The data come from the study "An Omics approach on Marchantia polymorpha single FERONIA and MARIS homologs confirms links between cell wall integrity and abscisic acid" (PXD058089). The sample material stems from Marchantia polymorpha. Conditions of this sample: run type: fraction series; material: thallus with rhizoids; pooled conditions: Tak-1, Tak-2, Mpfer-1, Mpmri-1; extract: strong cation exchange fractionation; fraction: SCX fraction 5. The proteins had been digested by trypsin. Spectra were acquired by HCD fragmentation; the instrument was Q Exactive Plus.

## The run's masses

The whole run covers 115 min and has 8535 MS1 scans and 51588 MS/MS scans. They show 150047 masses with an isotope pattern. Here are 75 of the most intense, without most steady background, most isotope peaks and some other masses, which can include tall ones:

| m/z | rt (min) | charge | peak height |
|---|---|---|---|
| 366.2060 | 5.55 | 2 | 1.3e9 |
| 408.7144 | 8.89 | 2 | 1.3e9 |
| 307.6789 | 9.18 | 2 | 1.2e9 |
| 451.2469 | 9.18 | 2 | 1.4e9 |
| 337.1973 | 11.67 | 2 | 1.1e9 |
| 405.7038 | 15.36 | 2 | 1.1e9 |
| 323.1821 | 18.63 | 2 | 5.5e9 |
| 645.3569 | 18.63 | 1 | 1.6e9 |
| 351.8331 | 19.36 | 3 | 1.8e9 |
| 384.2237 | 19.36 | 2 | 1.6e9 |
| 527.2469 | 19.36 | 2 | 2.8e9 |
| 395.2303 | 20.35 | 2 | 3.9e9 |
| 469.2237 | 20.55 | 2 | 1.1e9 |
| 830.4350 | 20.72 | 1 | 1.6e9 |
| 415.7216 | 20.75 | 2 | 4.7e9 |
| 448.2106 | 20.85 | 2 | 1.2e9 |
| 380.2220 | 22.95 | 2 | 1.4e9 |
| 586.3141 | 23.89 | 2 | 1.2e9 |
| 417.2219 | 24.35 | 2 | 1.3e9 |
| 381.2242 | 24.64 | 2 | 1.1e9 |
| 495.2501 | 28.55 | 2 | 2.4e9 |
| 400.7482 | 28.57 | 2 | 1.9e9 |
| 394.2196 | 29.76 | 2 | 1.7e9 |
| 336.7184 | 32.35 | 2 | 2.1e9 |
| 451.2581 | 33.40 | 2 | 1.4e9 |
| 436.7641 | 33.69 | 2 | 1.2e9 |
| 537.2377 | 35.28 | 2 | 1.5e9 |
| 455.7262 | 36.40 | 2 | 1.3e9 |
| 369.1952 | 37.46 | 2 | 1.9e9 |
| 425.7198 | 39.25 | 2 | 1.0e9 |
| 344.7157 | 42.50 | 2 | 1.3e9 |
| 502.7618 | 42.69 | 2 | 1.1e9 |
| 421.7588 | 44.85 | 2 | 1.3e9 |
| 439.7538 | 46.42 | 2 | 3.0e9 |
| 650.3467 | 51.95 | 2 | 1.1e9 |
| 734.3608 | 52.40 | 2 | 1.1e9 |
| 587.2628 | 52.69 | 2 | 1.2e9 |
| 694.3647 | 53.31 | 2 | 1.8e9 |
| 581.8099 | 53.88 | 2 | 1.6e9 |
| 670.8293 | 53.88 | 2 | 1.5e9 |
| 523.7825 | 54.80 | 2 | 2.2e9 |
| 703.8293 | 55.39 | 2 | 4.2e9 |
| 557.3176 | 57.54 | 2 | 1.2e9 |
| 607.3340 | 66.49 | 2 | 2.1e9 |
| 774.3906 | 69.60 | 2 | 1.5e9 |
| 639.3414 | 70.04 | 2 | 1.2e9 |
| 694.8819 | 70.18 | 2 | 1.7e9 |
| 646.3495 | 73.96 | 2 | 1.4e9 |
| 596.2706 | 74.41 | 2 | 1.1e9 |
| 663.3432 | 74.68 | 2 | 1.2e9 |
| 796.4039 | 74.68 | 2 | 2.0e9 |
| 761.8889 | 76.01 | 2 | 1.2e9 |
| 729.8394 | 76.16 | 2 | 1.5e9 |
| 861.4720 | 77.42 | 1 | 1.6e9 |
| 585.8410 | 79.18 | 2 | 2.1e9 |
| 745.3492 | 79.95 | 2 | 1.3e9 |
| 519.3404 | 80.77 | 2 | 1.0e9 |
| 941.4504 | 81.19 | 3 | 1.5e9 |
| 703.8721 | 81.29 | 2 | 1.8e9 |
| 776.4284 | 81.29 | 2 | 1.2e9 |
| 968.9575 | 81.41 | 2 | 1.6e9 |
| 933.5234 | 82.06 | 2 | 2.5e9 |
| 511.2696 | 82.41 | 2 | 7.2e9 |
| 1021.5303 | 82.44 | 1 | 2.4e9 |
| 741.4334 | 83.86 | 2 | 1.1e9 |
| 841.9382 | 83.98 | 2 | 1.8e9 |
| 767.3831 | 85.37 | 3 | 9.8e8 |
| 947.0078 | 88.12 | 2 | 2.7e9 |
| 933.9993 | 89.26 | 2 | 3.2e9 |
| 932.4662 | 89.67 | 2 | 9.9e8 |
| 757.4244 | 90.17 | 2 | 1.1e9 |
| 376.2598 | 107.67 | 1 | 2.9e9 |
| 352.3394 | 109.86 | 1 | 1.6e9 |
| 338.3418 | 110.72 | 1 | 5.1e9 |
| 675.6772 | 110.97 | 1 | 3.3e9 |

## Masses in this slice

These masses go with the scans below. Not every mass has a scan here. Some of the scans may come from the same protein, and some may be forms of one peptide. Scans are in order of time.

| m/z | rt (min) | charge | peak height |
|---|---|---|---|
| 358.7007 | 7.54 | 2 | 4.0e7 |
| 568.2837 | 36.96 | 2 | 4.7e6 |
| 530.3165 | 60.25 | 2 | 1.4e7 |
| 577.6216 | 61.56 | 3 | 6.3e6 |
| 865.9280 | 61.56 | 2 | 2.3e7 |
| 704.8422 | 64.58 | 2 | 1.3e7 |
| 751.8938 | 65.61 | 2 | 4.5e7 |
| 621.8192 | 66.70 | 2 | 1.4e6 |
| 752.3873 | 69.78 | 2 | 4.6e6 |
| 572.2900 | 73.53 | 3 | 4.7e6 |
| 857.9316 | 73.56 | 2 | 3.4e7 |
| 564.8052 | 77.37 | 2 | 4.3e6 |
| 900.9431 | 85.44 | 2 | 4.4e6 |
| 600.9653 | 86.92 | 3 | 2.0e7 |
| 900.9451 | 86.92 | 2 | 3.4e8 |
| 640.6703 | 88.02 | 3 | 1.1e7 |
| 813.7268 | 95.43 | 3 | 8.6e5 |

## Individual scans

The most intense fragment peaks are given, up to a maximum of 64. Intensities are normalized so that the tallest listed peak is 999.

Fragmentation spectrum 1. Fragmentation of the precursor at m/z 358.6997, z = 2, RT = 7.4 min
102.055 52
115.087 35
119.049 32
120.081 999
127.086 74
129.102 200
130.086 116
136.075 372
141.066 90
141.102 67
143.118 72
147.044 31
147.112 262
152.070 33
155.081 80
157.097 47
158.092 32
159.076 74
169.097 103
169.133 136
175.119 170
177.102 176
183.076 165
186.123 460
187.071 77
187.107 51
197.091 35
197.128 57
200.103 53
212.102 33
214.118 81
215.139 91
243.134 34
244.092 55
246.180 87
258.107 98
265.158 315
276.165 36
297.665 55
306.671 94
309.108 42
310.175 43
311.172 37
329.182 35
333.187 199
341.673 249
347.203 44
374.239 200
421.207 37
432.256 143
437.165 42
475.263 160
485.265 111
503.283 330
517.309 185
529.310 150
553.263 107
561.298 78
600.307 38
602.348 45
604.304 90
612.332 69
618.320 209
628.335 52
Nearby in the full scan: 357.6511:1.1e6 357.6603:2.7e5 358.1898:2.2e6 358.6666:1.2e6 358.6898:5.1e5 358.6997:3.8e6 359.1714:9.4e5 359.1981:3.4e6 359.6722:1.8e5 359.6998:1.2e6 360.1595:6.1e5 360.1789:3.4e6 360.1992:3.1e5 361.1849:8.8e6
What each peak is: y1 +K (147.112); y2 +V (246.180); y4 +GA (374.239); y5 +E (503.283); y6 +V (602.348); b2 +NV (214.118); y1-H2O (129.102); y1-NH3 (130.086); b2-NH3 (197.091); b6-NH3 (553.263); a2 (186.123); EGA internal (258.107); E immonium (102.055)
Likeliest peptide: NVEGAVK
Assignment confidence: 90%
Protein: TCTP domain-containing protein (MARPO_0025s0074, A0A2R6XB87)

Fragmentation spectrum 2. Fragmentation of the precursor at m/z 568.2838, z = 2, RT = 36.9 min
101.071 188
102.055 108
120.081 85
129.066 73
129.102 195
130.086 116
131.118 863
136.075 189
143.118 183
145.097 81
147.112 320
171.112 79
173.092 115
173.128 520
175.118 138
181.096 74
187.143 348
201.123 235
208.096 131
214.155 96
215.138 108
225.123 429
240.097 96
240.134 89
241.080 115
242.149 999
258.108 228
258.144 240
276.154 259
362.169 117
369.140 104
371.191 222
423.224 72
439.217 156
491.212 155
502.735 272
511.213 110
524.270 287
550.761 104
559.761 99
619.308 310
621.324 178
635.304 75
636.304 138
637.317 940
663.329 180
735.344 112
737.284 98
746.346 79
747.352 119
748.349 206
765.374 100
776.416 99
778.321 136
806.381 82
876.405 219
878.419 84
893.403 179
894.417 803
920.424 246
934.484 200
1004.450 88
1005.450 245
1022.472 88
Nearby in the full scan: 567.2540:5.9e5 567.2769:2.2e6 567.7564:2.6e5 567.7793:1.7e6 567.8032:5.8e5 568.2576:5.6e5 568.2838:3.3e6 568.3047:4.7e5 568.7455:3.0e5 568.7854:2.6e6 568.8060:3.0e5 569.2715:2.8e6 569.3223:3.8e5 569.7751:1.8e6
What each peak is: y1 +K (147.112); y2 +E (276.154); y3 +F (423.224); y4 +T (524.270); y5 +P[Oxidation] (637.317); y6 +Q (765.374); y7 +E (894.417); y8 +Q (1022.472); b2 +LQ (242.149); b3 +E (371.191); y1-H2O (129.102); y1-NH3 (130.086); y2-H2O (258.144); y5-H2O (619.308); y6-NH3 (748.349); y7-H2O (876.405); y8-NH3 (1005.450); y8-H2O^2 (502.735); b2-NH3 (225.123); a2 (214.155); QE-H2O internal (240.097); QE internal (258.108); P[Oxidation]TF internal (362.169); P[Oxidation]TFE internal (491.212); Q immonium (101.071); E immonium (102.055); F immonium (120.081)
Likeliest peptide: LQEQP[Oxidation]TFEK
Assignment confidence: 75%
Protein: TCTP domain-containing protein (MARPO_0025s0074, A0A2R6XB87), if the peptide is right

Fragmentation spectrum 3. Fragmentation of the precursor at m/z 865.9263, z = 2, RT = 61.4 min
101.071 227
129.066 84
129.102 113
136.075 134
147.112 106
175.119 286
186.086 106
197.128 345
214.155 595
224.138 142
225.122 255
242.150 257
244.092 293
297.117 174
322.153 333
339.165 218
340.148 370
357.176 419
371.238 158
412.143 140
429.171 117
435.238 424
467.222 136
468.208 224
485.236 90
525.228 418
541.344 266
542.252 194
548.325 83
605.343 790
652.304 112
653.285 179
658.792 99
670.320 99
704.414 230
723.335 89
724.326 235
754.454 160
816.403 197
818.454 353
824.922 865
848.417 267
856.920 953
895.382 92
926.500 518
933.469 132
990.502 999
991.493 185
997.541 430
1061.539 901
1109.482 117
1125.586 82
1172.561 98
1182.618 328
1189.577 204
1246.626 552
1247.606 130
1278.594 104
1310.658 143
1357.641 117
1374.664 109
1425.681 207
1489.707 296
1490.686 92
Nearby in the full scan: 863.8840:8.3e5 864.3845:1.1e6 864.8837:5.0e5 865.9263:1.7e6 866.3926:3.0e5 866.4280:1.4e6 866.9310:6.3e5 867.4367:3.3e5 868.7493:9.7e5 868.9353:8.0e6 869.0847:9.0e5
What each peak is: y1 +R (175.119); y2 +M[Oxidation] (322.153); y3 +L (435.238); y4 +L (548.325); y5 +G (605.343); y6 +V (704.414); y7 +N (818.454); y8 +D (933.469); y9 +G (990.502); y10 +A (1061.539); y12 +GQ (1246.626); y13 +Q (1374.664); y14 +D (1489.707); b2 +QL (242.150); b3 +D (357.176); b4 +Q (485.236); b5 +G (542.252); b6 +Q (670.320); y3-CH4SO (371.238); y5-CH4SO (541.344); y7-CH4SO (754.454); y9-CH4SO (926.500); y10-CH4SO (997.541); y11-NH3 (1172.561); y12-CH4SO (1182.618); y13-NH3 (1357.641); b2-H2O (224.138); b2-NH3 (225.122); b3-H2O (339.165); b3-NH3 (340.148); b4-H2O (467.222); b4-NH3 (468.208); b5-NH3 (525.228); b6-H2O (652.304); b6-NH3 (653.285); b7-H2O (723.335); b7-NH3 (724.326); b9-H2O (895.382); b11-NH3 (1109.482); b13-H2O (1278.594); a1 (101.071); a2 (214.155); precursor-H2O^2 (856.920); AG internal (129.066); QG internal (186.086); DQ internal (244.092); DQGQ internal (429.171)
Likeliest peptide: QLDQGQAGDNVGLLM[Oxidation]R
Assignment confidence: 99%
Protein: Elongation factor Tu (Mp_1g14750, A0AAF6AQ83)

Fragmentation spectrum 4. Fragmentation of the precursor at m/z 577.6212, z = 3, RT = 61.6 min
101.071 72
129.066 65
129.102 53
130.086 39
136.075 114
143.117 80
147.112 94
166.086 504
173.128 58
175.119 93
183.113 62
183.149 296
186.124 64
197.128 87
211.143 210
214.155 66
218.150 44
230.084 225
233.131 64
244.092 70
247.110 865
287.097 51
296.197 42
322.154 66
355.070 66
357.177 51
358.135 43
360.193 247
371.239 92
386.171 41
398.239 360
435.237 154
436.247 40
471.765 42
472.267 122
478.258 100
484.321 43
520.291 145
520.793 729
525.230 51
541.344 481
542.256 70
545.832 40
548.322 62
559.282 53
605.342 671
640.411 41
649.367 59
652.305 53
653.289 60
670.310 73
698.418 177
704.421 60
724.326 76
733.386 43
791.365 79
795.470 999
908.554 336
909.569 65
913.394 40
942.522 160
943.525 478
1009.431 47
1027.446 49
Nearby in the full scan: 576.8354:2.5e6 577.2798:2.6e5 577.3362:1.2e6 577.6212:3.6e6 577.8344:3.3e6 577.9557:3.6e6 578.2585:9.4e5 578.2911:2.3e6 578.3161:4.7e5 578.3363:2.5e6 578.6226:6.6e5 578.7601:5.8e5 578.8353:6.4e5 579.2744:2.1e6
Same neutral mass as scan 3, in a different charge state and at about the same time. The peaks in common include scan 3's b3, b5, b6, y1, y2, y3, y4 and y5.
What each peak is: y1 +R (175.119); y2 +M[Oxidation] (322.154); y3 +L (435.237); y4 +L (548.322); y5 +G (605.342); b3 +QLD (357.177); b5 +QG (542.256); b6 +Q (670.310); b9 +AGD (913.394); b10 +N (1027.446); y3-CH4SO (371.239); y4-CH4SO (484.321); y5-CH4SO (541.344); y6-CH4SO (640.411); b5-NH3 (525.230); b6-H2O (652.305); b6-NH3 (653.289); b7-NH3 (724.326); b10-H2O (1009.431); a1 (101.071); a2 (214.155)
Likeliest peptide: QLDQGQAGDNVGLLM[Oxidation]R
Assignment confidence: 99%
Protein: Elongation factor Tu (Mp_1g14750, A0AAF6AQ83)
Likely co-fragmented peptide: VM[Oxidation]LPPGAIAAAK [z=2] - y1 (147.112); y2 (218.150); b2 (247.110); b3 (360.193); y8 (698.418); y9 (795.470); y10 (908.554)

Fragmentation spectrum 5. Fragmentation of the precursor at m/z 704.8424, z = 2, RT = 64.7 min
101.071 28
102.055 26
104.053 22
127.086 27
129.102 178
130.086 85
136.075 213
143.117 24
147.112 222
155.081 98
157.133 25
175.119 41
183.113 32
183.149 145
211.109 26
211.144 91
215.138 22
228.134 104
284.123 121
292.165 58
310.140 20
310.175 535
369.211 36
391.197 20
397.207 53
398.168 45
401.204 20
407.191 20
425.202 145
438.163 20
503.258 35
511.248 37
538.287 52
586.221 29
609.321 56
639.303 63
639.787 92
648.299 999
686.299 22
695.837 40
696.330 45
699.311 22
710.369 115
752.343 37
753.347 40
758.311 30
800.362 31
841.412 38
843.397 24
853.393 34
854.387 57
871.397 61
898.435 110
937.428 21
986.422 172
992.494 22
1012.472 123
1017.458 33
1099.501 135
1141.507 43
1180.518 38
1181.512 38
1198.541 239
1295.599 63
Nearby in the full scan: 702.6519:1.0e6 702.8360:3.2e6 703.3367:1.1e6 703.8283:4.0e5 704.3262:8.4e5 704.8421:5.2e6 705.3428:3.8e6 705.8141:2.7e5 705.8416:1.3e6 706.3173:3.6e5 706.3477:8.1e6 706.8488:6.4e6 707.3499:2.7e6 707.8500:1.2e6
What each peak is: y1 +K (147.112); y2 +Y (310.175); y3 +D (425.202); y4 +I (538.287); y5 +A (609.321); y6 +T (710.369); y7 +M (841.412); y8 +G (898.435); y9 +N (1012.472); y10 +E (1141.507); y11 +G (1198.541); y12 +P (1295.599); y12^2 (648.299); b2 +LP (211.144); b4 +GE (397.207); b5 +N (511.248); b7 +GM (699.311); b8 +T (800.362); b9 +A (871.397); b11 +ID (1099.501); y1-H2O (129.102); y1-NH3 (130.086); y2-H2O (292.165); y3-H2O (407.191); y11-H2O (1180.518); y11-NH3 (1181.512); y12-H2O^2 (639.303); y12-NH3^2 (639.787); b9-H2O (853.393); a2 (183.149); a4 (369.211); a9 (843.397); precursor-H2O^2 (695.837); precursor-NH3^2 (696.330); PG-CO internal (127.086); PG internal (155.081); PGE internal (284.123); PGEN internal (398.168); TAID internal (401.204); E immonium (102.055); M immonium (104.053); Y immonium (136.075)
Likeliest peptide: LPGENGMTAIDYK
Assignment confidence: 99%
Protein: Acid phosphatase (MARPO_0028s0005, A0A2R6X994)

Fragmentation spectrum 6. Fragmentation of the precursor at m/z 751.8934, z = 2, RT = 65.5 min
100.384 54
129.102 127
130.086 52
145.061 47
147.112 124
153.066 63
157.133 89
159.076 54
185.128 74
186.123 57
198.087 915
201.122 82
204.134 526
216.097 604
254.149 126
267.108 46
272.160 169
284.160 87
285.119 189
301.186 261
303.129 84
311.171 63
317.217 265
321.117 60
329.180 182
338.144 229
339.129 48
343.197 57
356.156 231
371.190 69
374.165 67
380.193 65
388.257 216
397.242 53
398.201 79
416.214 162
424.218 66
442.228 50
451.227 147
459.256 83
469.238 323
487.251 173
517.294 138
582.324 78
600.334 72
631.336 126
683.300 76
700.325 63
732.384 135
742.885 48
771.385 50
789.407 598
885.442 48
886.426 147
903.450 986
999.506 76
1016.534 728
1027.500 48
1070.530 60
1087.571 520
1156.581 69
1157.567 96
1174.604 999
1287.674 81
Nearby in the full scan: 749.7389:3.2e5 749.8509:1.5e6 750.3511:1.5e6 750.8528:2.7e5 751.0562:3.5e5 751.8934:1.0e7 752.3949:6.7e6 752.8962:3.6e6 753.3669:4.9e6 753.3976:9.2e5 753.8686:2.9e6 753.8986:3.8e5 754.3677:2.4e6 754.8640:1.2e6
What each peak is: y1 +K (147.112); y2 +G (204.134); y3 +L (317.217); y4 +A (388.257); y5 +E (517.294); y6 +N (631.336); y7 +T (732.384); y8 +G (789.407); y9 +N (903.450); y10 +L (1016.534); y11 +A (1087.571); y12 +S (1174.604); y13 +L (1287.674); b2 +GS (145.061); b3 +A (216.097); b4 +L (329.180); b5 +S (416.214); b6 +A (487.251); b7 +L (600.334); y1-H2O (129.102); y1-NH3 (130.086); y2-H2O (186.123); y9-H2O (885.442); y9-NH3 (886.426); y10-NH3 (999.506); y11-NH3 (1070.530); y12-H2O (1156.581); y12-NH3 (1157.567); b3-H2O (198.087); b4-H2O (311.171); b5-H2O (398.201); b6-H2O (469.238); b7-H2O (582.324); a4 (301.186); a6 (459.256); precursor-H2O^2 (742.885); AL-CO internal (157.133); SA internal (159.076); AL internal (185.128); LS internal (201.122); SAL-H2O internal (254.149); SAL internal (272.160); ALSA internal (343.197); EALG internal (371.190)
Likeliest peptide: GSALSALNGTNEALGK
Assignment confidence: 99%
Protein: Elongation factor Tu (Mp_1g14750, A0AAF6AQ83)

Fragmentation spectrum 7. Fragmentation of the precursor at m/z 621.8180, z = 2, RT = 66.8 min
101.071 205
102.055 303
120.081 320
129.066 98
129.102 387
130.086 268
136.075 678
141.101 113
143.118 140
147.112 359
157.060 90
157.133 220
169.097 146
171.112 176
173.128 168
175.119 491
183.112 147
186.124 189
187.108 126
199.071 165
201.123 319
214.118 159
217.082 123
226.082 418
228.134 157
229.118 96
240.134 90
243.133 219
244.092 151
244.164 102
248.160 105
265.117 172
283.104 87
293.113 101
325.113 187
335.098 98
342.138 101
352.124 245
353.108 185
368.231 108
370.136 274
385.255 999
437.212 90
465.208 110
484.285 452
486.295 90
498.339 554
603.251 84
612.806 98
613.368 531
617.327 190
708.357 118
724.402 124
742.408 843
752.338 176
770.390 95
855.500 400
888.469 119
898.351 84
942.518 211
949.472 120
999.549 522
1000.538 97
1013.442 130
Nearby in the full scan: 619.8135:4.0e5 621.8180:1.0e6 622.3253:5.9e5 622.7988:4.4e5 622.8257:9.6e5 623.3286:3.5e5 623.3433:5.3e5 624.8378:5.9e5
What each peak is: y1 +R (175.119); y3 +PL (385.255); y4 +I (498.339); y5 +D (613.368); y6 +E (742.408); y8 +SL (942.518); y9 +G (999.549); b2 +EN (244.092); y3-NH3 (368.231); y6-H2O (724.402); b2-H2O (226.082); b3-H2O (283.104); b4-H2O (370.136); a1 (102.055); SL-CO internal (173.128); SL-H2O internal (183.112); SL internal (201.123); DI internal (229.118); LE internal (243.133)
Likeliest peptide: ENGSLEDIPLR
Assignment confidence: 99%
Protein: Sugar phosphate transporter domain-containing protein (AXG93_698s1230, A0A176VER3)

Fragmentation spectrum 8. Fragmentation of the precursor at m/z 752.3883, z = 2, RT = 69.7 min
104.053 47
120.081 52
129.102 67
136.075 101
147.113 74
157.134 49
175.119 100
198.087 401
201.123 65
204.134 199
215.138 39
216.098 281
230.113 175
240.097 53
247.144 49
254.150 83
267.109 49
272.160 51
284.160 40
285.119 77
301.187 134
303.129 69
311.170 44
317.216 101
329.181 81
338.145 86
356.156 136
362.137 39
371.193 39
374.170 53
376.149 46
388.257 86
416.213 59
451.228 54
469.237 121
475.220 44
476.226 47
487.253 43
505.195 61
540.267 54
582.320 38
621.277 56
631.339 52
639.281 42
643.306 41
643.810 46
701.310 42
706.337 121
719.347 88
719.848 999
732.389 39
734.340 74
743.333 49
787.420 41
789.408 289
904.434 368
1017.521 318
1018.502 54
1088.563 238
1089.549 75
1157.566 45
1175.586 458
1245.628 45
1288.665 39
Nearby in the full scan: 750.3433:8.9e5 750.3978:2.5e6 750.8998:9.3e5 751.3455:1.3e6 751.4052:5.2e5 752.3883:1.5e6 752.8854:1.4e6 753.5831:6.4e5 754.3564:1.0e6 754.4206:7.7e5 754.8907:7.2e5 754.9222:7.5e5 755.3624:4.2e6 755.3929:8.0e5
Compared with scan 6, this peptide measures about 0.99 Da heavier. Shared peaks include scan 6's b6, y1, y2, y3, y4, y6, y7 and y8. Moved by the same mass: scan 6's y9 to 904.434, y10 to 1017.521, y11 to 1088.563, y12 to 1175.586, y13 to 1288.665.
What each peak is: y1 +K (147.113); y2 +G (204.134); y3 +L (317.216); y4 +A (388.257); y6 +NE (631.339); y7 +T (732.389); y8 +G (789.408); y9 +N[Deamidated] (904.434); y10 +L (1017.521); y11 +A (1088.563); y12 +S (1175.586); y13 +L (1288.665); b3 +GSA (216.098); b4 +L (329.181); b5 +S (416.213); b6 +A (487.253); y1-H2O (129.102); y12-H2O (1157.566); b3-H2O (198.087); b4-H2O (311.170); b6-H2O (469.237); b7-H2O (582.320); a4 (301.187); LS internal (201.123); SAL-H2O internal (254.150); SAL internal (272.160); EALG internal (371.193)
Likeliest peptide: GSALSALN[Deamidated]GTNEALGK
Assignment confidence: 99%
Protein: Elongation factor Tu (Mp_1g14750, A0AAF6AQ83)

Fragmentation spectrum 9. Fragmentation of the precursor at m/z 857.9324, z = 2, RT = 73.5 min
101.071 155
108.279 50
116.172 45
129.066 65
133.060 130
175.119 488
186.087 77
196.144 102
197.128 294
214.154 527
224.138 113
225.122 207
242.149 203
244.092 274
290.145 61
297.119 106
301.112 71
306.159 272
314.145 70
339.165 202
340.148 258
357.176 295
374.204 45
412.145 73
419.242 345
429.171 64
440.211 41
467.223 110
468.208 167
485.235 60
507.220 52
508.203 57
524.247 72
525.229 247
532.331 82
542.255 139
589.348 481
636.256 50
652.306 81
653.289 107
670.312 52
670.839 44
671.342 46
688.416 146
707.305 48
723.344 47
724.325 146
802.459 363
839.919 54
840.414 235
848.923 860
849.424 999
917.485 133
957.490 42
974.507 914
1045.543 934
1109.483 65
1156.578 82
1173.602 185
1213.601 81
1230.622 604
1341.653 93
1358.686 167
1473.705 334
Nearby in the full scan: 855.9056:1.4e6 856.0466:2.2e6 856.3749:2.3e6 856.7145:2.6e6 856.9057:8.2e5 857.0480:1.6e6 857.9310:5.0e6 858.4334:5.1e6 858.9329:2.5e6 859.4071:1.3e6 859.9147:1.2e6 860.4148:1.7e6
Relative to scan 3, the neutral mass is about 15.99 Da lighter. Recurring here: that scan's b2, b3, b4, b5, b6 and y1. Shifted by that mass: scan 3's y2 to 306.159, y3 to 419.242, y4 to 532.331, y5 to 589.348, y6 to 688.416.
What each peak is: y1 +R (175.119); y2 +M (306.159); y3 +L (419.242); y4 +L (532.331); y5 +G (589.348); y6 +V (688.416); y7 +N (802.459); y8 +D (917.485); y9 +G (974.507); y10 +A (1045.543); y11 +Q (1173.602); y12 +G (1230.622); y13 +Q (1358.686); y14 +D (1473.705); b2 +QL (242.149); b3 +D (357.176); b4 +Q (485.235); b5 +G (542.255); b6 +Q (670.312); y11-NH3 (1156.578); y12-NH3 (1213.601); y13-NH3 (1341.653); y13-H2O^2 (670.839); b2-H2O (224.138); b2-NH3 (225.122); b3-H2O (339.165); b3-NH3 (340.148); b4-H2O (467.223); b4-NH3 (468.208); b5-H2O (524.247); b5-NH3 (525.229); b6-H2O (652.306); b6-NH3 (653.289); b7-H2O (723.344); b7-NH3 (724.325); b11-NH3 (1109.483); a1 (101.071); a2 (214.154); precursor-H2O^2 (848.923); AG internal (129.066); QG internal (186.087); DQ internal (244.092); DQG internal (301.112); QGQ internal (314.145); DQGQ internal (429.171); y13-H2O^2 isotope (671.342); precursor-H2O^2 isotope (849.424)
Likeliest peptide: QLDQGQAGDNVGLLMR
Assignment confidence: 99%
Protein: Elongation factor Tu (Mp_1g14750, A0AAF6AQ83)

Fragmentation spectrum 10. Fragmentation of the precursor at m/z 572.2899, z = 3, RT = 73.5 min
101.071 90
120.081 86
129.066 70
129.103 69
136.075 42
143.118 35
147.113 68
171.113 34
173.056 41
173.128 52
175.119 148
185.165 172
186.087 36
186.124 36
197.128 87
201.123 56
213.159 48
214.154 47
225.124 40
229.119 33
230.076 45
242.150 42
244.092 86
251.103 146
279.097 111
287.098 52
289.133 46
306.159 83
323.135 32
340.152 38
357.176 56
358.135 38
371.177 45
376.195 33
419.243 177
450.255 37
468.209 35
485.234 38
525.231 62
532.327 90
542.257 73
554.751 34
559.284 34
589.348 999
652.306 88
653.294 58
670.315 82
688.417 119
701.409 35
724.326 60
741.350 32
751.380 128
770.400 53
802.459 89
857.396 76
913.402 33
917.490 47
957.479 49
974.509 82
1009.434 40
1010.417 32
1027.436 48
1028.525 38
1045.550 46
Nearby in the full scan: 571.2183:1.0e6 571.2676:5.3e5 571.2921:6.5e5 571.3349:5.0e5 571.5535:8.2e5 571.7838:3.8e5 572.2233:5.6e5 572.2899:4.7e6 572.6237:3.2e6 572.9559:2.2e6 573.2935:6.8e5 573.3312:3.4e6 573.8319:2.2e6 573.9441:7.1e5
Same neutral mass as scan 9, in a different charge state and at about the same time. The peaks in common include that scan's y3, y4, y5, y6, y7, y8, y9 and y10.
What each peak is: y1 +R (175.119); y2 +M (306.159); y3 +L (419.243); y4 +L (532.327); y5 +G (589.348); y6 +V (688.417); y7 +N (802.459); y8 +D (917.490); y9 +G (974.509); y10 +A (1045.550); b2 +QL (242.150); b3 +D (357.176); b4 +Q (485.234); b5 +G (542.257); b6 +Q (670.315); b7 +A (741.350); b9 +GD (913.402); b10 +N (1027.436); y2-NH3 (289.133); y9-NH3 (957.479); y10-NH3 (1028.525); b2-NH3 (225.124); b3-NH3 (340.152); b4-NH3 (468.209); b5-NH3 (525.231); b6-H2O (652.306); b6-NH3 (653.294); b7-NH3 (724.326); b10-H2O (1009.434); b10-NH3 (1010.417); a1 (101.071); a2 (214.154); AG internal (129.066); GL-CO internal (143.118); GL internal (171.113); GD internal (173.056); QG internal (186.087); LD-CO internal (201.123); LD internal (229.119); DN internal (230.076); DQ internal (244.092); GDN internal (287.098); AGDN internal (358.135)
Likeliest peptide: QLDQGQAGDNVGLLMR
Assignment confidence: 99%
Protein: Elongation factor Tu (Mp_1g14750, A0AAF6AQ83)

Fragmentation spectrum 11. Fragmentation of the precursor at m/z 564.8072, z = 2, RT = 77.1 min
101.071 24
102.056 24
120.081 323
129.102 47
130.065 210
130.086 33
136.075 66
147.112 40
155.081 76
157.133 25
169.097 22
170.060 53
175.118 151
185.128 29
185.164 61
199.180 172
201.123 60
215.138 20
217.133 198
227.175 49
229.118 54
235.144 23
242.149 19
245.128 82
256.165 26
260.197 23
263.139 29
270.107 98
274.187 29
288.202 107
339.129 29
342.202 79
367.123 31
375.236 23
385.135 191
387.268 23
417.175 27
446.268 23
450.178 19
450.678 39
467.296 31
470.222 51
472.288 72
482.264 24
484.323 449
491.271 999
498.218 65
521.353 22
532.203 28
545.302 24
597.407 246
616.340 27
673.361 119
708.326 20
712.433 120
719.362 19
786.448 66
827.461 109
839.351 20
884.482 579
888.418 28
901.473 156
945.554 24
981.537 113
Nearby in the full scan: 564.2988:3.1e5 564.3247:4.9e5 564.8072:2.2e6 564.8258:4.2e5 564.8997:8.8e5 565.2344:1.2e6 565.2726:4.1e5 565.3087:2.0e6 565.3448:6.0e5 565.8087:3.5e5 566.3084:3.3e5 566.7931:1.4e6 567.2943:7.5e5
What each peak is: y1 +R (175.118); y2 +V (274.187); y3 +I (387.268); y4 +P (484.323); y5 +I (597.407); y6 +D (712.433); y7 +D (827.461); y8 +G (884.482); y9 +P (981.537); y9^2 (491.271); b2 +FP (245.128); b4 +GD (417.175); b5 +D (532.203); y4-NH3 (467.296); y9-H2O^2 (482.264); a2 (217.133); PG internal (155.081); DI-CO internal (201.123); DI internal (229.118); PGD internal (270.107); PGDD internal (385.135); PGDDI internal (498.218); F immonium (120.081)
Likeliest peptide: FPGDDIPIVR
Assignment confidence: 99%
Protein: Elongation factor Tu (Mp_1g14750, A0AAF6AQ83)

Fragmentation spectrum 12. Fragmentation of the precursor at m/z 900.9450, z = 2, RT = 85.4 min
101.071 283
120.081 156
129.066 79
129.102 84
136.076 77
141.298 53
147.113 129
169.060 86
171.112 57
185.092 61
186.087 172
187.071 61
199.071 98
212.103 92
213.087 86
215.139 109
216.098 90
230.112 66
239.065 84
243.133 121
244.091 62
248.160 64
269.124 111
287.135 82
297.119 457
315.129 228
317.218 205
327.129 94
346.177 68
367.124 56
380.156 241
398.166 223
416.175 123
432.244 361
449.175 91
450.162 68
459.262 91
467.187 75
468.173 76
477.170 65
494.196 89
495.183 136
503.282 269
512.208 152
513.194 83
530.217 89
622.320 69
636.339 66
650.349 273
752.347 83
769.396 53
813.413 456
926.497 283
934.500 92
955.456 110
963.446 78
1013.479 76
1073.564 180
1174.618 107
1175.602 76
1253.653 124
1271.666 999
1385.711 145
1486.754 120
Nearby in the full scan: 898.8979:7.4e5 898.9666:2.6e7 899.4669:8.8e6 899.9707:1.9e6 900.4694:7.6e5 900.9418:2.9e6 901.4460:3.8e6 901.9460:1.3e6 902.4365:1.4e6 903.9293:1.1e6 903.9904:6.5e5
What each peak is: y1 +K (147.113); y3 +GL (317.218); y4 +D (432.244); y5 +A (503.282); y6 +F (650.349); y7 +Y (813.413); y8 +I (926.497); y9 +F (1073.564); y10 +T (1174.618); y11 +P (1271.666); y11^2 (636.339); y12 +N (1385.711); y13 +T (1486.754); b2 +EG (187.071); b3 +Q (315.129); b4 +T (416.175); b5 +N (530.217); y1-H2O (129.102); y11-H2O (1253.653); b2-H2O (169.060); b3-H2O (297.119); b4-H2O (398.166); b5-H2O (512.208); b5-NH3 (513.194); a3 (287.135); GL internal (171.112); GQ internal (186.087); NP internal (212.103); TN internal (216.098); QT internal (230.112); ADG internal (244.091); PTF internal (346.177); PTFI internal (459.262); PTFIY internal (622.320); PTFIYF internal (769.396); Q immonium (101.071); F immonium (120.081); Y immonium (136.076)
Likeliest peptide: EGQTNPTFIYFADGLK
Assignment confidence: 99%
Protein: TCTP domain-containing protein (MARPO_0025s0074, A0A2R6XB87)

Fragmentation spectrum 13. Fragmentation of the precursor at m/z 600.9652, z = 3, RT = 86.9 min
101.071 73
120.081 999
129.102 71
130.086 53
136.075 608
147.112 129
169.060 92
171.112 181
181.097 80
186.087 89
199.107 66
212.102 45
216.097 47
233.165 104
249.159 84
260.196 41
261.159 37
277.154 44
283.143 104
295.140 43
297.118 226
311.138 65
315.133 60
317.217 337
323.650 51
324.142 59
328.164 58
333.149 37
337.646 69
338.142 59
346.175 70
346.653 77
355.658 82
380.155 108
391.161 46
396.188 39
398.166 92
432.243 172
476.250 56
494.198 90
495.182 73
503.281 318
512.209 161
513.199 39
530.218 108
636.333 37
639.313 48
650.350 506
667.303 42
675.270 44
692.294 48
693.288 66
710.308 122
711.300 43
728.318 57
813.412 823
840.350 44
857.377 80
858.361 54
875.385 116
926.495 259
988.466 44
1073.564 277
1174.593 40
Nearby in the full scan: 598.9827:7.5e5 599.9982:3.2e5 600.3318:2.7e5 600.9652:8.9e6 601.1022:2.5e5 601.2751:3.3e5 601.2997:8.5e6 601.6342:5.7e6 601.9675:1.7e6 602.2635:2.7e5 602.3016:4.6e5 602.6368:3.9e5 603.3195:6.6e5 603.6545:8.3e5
The same neutral mass as scan 12, in a different charge state. Recurring here: scan 12's y3, y4, y5, y6, y7, y8, y9 and y11^2.
What each peak is: y1 +K (147.112); y2 +L (260.196); y3 +G (317.217); y4 +D (432.243); y5 +A (503.281); y6 +F (650.350); y7 +Y (813.412); y8 +I (926.495); y9 +F (1073.564); y11^2 +PT (636.333); b3 +EGQ (315.133); b5 +TN (530.218); b7 +PT (728.318); b8 +F (875.385); b9 +I (988.466); y1-H2O (129.102); y1-NH3 (130.086); b2-H2O (169.060); b3-H2O (297.118); b4-H2O (398.166); b5-H2O (512.209); b7-H2O (710.308); b8-H2O (857.377); b8-NH3 (858.361); GL internal (171.112); PT-H2O internal (181.097); GQ internal (186.087); PT internal (199.107); NP internal (212.102); TN internal (216.097); FI-CO internal (233.165); IY-CO internal (249.159); FI internal (261.159); IY internal (277.154); YF-CO internal (283.143); YF internal (311.138); PTF-H2O internal (328.164); PTF internal (346.175); FADG internal (391.161); Q immonium (101.071); F immonium (120.081); Y immonium (136.075)
Likeliest peptide: EGQTNPTFIYFADGLK
Assignment confidence: 99%
Protein: TCTP domain-containing protein (MARPO_0025s0074, A0A2R6XB87)

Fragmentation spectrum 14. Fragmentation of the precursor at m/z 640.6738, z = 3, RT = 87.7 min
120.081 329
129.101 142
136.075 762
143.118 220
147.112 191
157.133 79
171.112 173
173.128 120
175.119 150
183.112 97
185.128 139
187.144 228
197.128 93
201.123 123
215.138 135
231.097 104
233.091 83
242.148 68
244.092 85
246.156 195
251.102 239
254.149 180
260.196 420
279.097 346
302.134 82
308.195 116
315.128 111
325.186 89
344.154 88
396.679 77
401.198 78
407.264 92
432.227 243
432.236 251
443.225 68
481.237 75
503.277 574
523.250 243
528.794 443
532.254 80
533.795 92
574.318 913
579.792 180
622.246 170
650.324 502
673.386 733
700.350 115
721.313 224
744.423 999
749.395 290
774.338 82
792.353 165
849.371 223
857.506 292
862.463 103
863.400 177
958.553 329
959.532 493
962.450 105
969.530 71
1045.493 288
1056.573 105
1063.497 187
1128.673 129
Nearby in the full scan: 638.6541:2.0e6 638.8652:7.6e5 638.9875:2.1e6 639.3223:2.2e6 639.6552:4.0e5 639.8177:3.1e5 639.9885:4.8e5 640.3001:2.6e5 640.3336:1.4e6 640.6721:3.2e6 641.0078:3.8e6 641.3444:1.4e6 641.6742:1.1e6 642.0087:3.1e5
What each peak is: y1 +K (147.112); y2 +L (260.196); y5 +AGD (503.277); y6 +A (574.318); y7 +V (673.386); y8 +A (744.423); y9 +L (857.506); y10 +T (958.553); b2 +YD (279.097); b6 (622.246); b7 +V (721.313); b8 +A (792.353); b9 +G (849.371); b10 +L (962.450); b11 +T (1063.497); y1-H2O (129.101); b8-H2O (774.338); b11-H2O (1045.493); a2 (251.102); VA-CO internal (143.118); LA-CO internal (157.133); VA internal (171.112); LA internal (185.128); LT-CO internal (187.144); LT-H2O internal (197.128); LT internal (215.138); AGL internal (242.148); AGD internal (244.092); AAGD internal (315.128); TGGQ internal (344.154); Y immonium (136.075)
Likeliest peptide: YDTGGQVAGLTLAVAAGDLK
Assignment confidence: 99%
Protein: Uncharacterized protein (AXG93_3340s1180, A0A176VTT0)

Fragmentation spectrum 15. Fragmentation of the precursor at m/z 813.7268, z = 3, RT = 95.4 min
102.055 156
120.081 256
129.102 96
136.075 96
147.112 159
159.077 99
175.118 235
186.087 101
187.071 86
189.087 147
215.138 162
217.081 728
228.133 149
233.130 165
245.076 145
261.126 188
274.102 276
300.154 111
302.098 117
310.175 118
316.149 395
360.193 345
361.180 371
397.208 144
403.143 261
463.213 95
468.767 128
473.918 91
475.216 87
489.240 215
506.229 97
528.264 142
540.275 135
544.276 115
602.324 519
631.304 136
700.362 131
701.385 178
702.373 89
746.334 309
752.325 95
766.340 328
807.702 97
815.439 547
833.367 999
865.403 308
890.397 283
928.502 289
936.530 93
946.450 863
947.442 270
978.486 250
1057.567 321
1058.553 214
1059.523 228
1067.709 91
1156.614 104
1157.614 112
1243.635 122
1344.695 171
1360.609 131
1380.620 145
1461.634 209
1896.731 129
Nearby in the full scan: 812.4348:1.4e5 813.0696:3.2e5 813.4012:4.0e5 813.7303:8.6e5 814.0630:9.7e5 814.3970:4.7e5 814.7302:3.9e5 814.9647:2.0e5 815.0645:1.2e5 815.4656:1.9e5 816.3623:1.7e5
What each peak is: y1 +K (147.112); y2 +Y (310.175); y3 +S (397.208); y4 +F (544.276); y5 +S (631.304); y6 +D (746.334); y7 +S (833.367); y8 +L (946.450); y9 +L (1059.523); y12 +GDE (1360.609); b2 +M[Oxidation]L (261.126); b3 +V (360.193); b6 +YQD (766.340); b7 +V (865.403); b8 +I (978.486); b12 (1380.620); y1-H2O (129.102); a2 (233.130); TGD internal (274.102); GDE internal (302.098); LSD internal (316.149); TGDE internal (403.143); E immonium (102.055); F immonium (120.081); Y immonium (136.075)
Likeliest peptide: M[Oxidation]LVYQDVITGDELLSDSFSYK
Assignment confidence: 99%
Protein: TCTP domain-containing protein (MARPO_0025s0074, A0A2R6XB87)

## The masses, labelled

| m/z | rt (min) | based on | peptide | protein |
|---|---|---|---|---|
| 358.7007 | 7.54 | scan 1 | NVEGAVK | TCTP domain-containing protein (A0A2R6XB87) |
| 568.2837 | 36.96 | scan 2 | LQEQP[Oxidation]TFEK (uncertain) | TCTP domain-containing protein (A0A2R6XB87), if the peptide is right |
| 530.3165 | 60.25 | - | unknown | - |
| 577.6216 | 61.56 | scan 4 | QLDQGQAGDNVGLLM[Oxidation]R | Elongation factor Tu (A0AAF6AQ83) |
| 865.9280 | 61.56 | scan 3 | QLDQGQAGDNVGLLM[Oxidation]R | Elongation factor Tu (A0AAF6AQ83) |
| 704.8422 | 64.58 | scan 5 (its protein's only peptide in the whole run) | LPGENGMTAIDYK | Acid phosphatase (A0A2R6X994) (rests on one peptide) |
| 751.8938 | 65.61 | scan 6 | GSALSALNGTNEALGK | Elongation factor Tu (A0AAF6AQ83) |
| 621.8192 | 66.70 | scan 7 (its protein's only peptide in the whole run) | ENGSLEDIPLR | Sugar phosphate transporter domain-containing protein (A0A176VER3) (rests on one peptide) |
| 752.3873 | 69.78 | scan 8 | GSALSALN[Deamidated]GTNEALGK | Elongation factor Tu (A0AAF6AQ83) |
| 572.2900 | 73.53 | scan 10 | QLDQGQAGDNVGLLMR | Elongation factor Tu (A0AAF6AQ83) |
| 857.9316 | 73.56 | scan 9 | QLDQGQAGDNVGLLMR | Elongation factor Tu (A0AAF6AQ83) |
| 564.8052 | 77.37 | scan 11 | FPGDDIPIVR | Elongation factor Tu (A0AAF6AQ83) |
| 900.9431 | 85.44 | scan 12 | EGQTNPTFIYFADGLK | TCTP domain-containing protein (A0A2R6XB87) |
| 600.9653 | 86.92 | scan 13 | EGQTNPTFIYFADGLK | TCTP domain-containing protein (A0A2R6XB87) |
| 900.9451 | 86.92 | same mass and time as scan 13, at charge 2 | EGQTNPTFIYFADGLK | TCTP domain-containing protein (A0A2R6XB87) |
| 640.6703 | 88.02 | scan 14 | YDTGGQVAGLTLAVAAGDLK | Uncharacterized protein (A0A176VTT0) |
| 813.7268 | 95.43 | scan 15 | M[Oxidation]LVYQDVITGDELLSDSFSYK | TCTP domain-containing protein (A0A2R6XB87) |

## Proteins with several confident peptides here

- Scans 1, 12, 13 and 15: 3 peptides of TCTP domain-containing protein (MARPO_0025s0074, A0A2R6XB87). These scans cover residues 1-21, 113-119 and 149-164 of its 168 residues. Scan 2 may belong here too.
- Scans 3, 4, 6, 8, 9, 10 and 11: 3 peptides of Elongation factor Tu (Mp_1g14750, A0AAF6AQ83). These scans cover residues 220-245 and 326-341 of its 455 residues.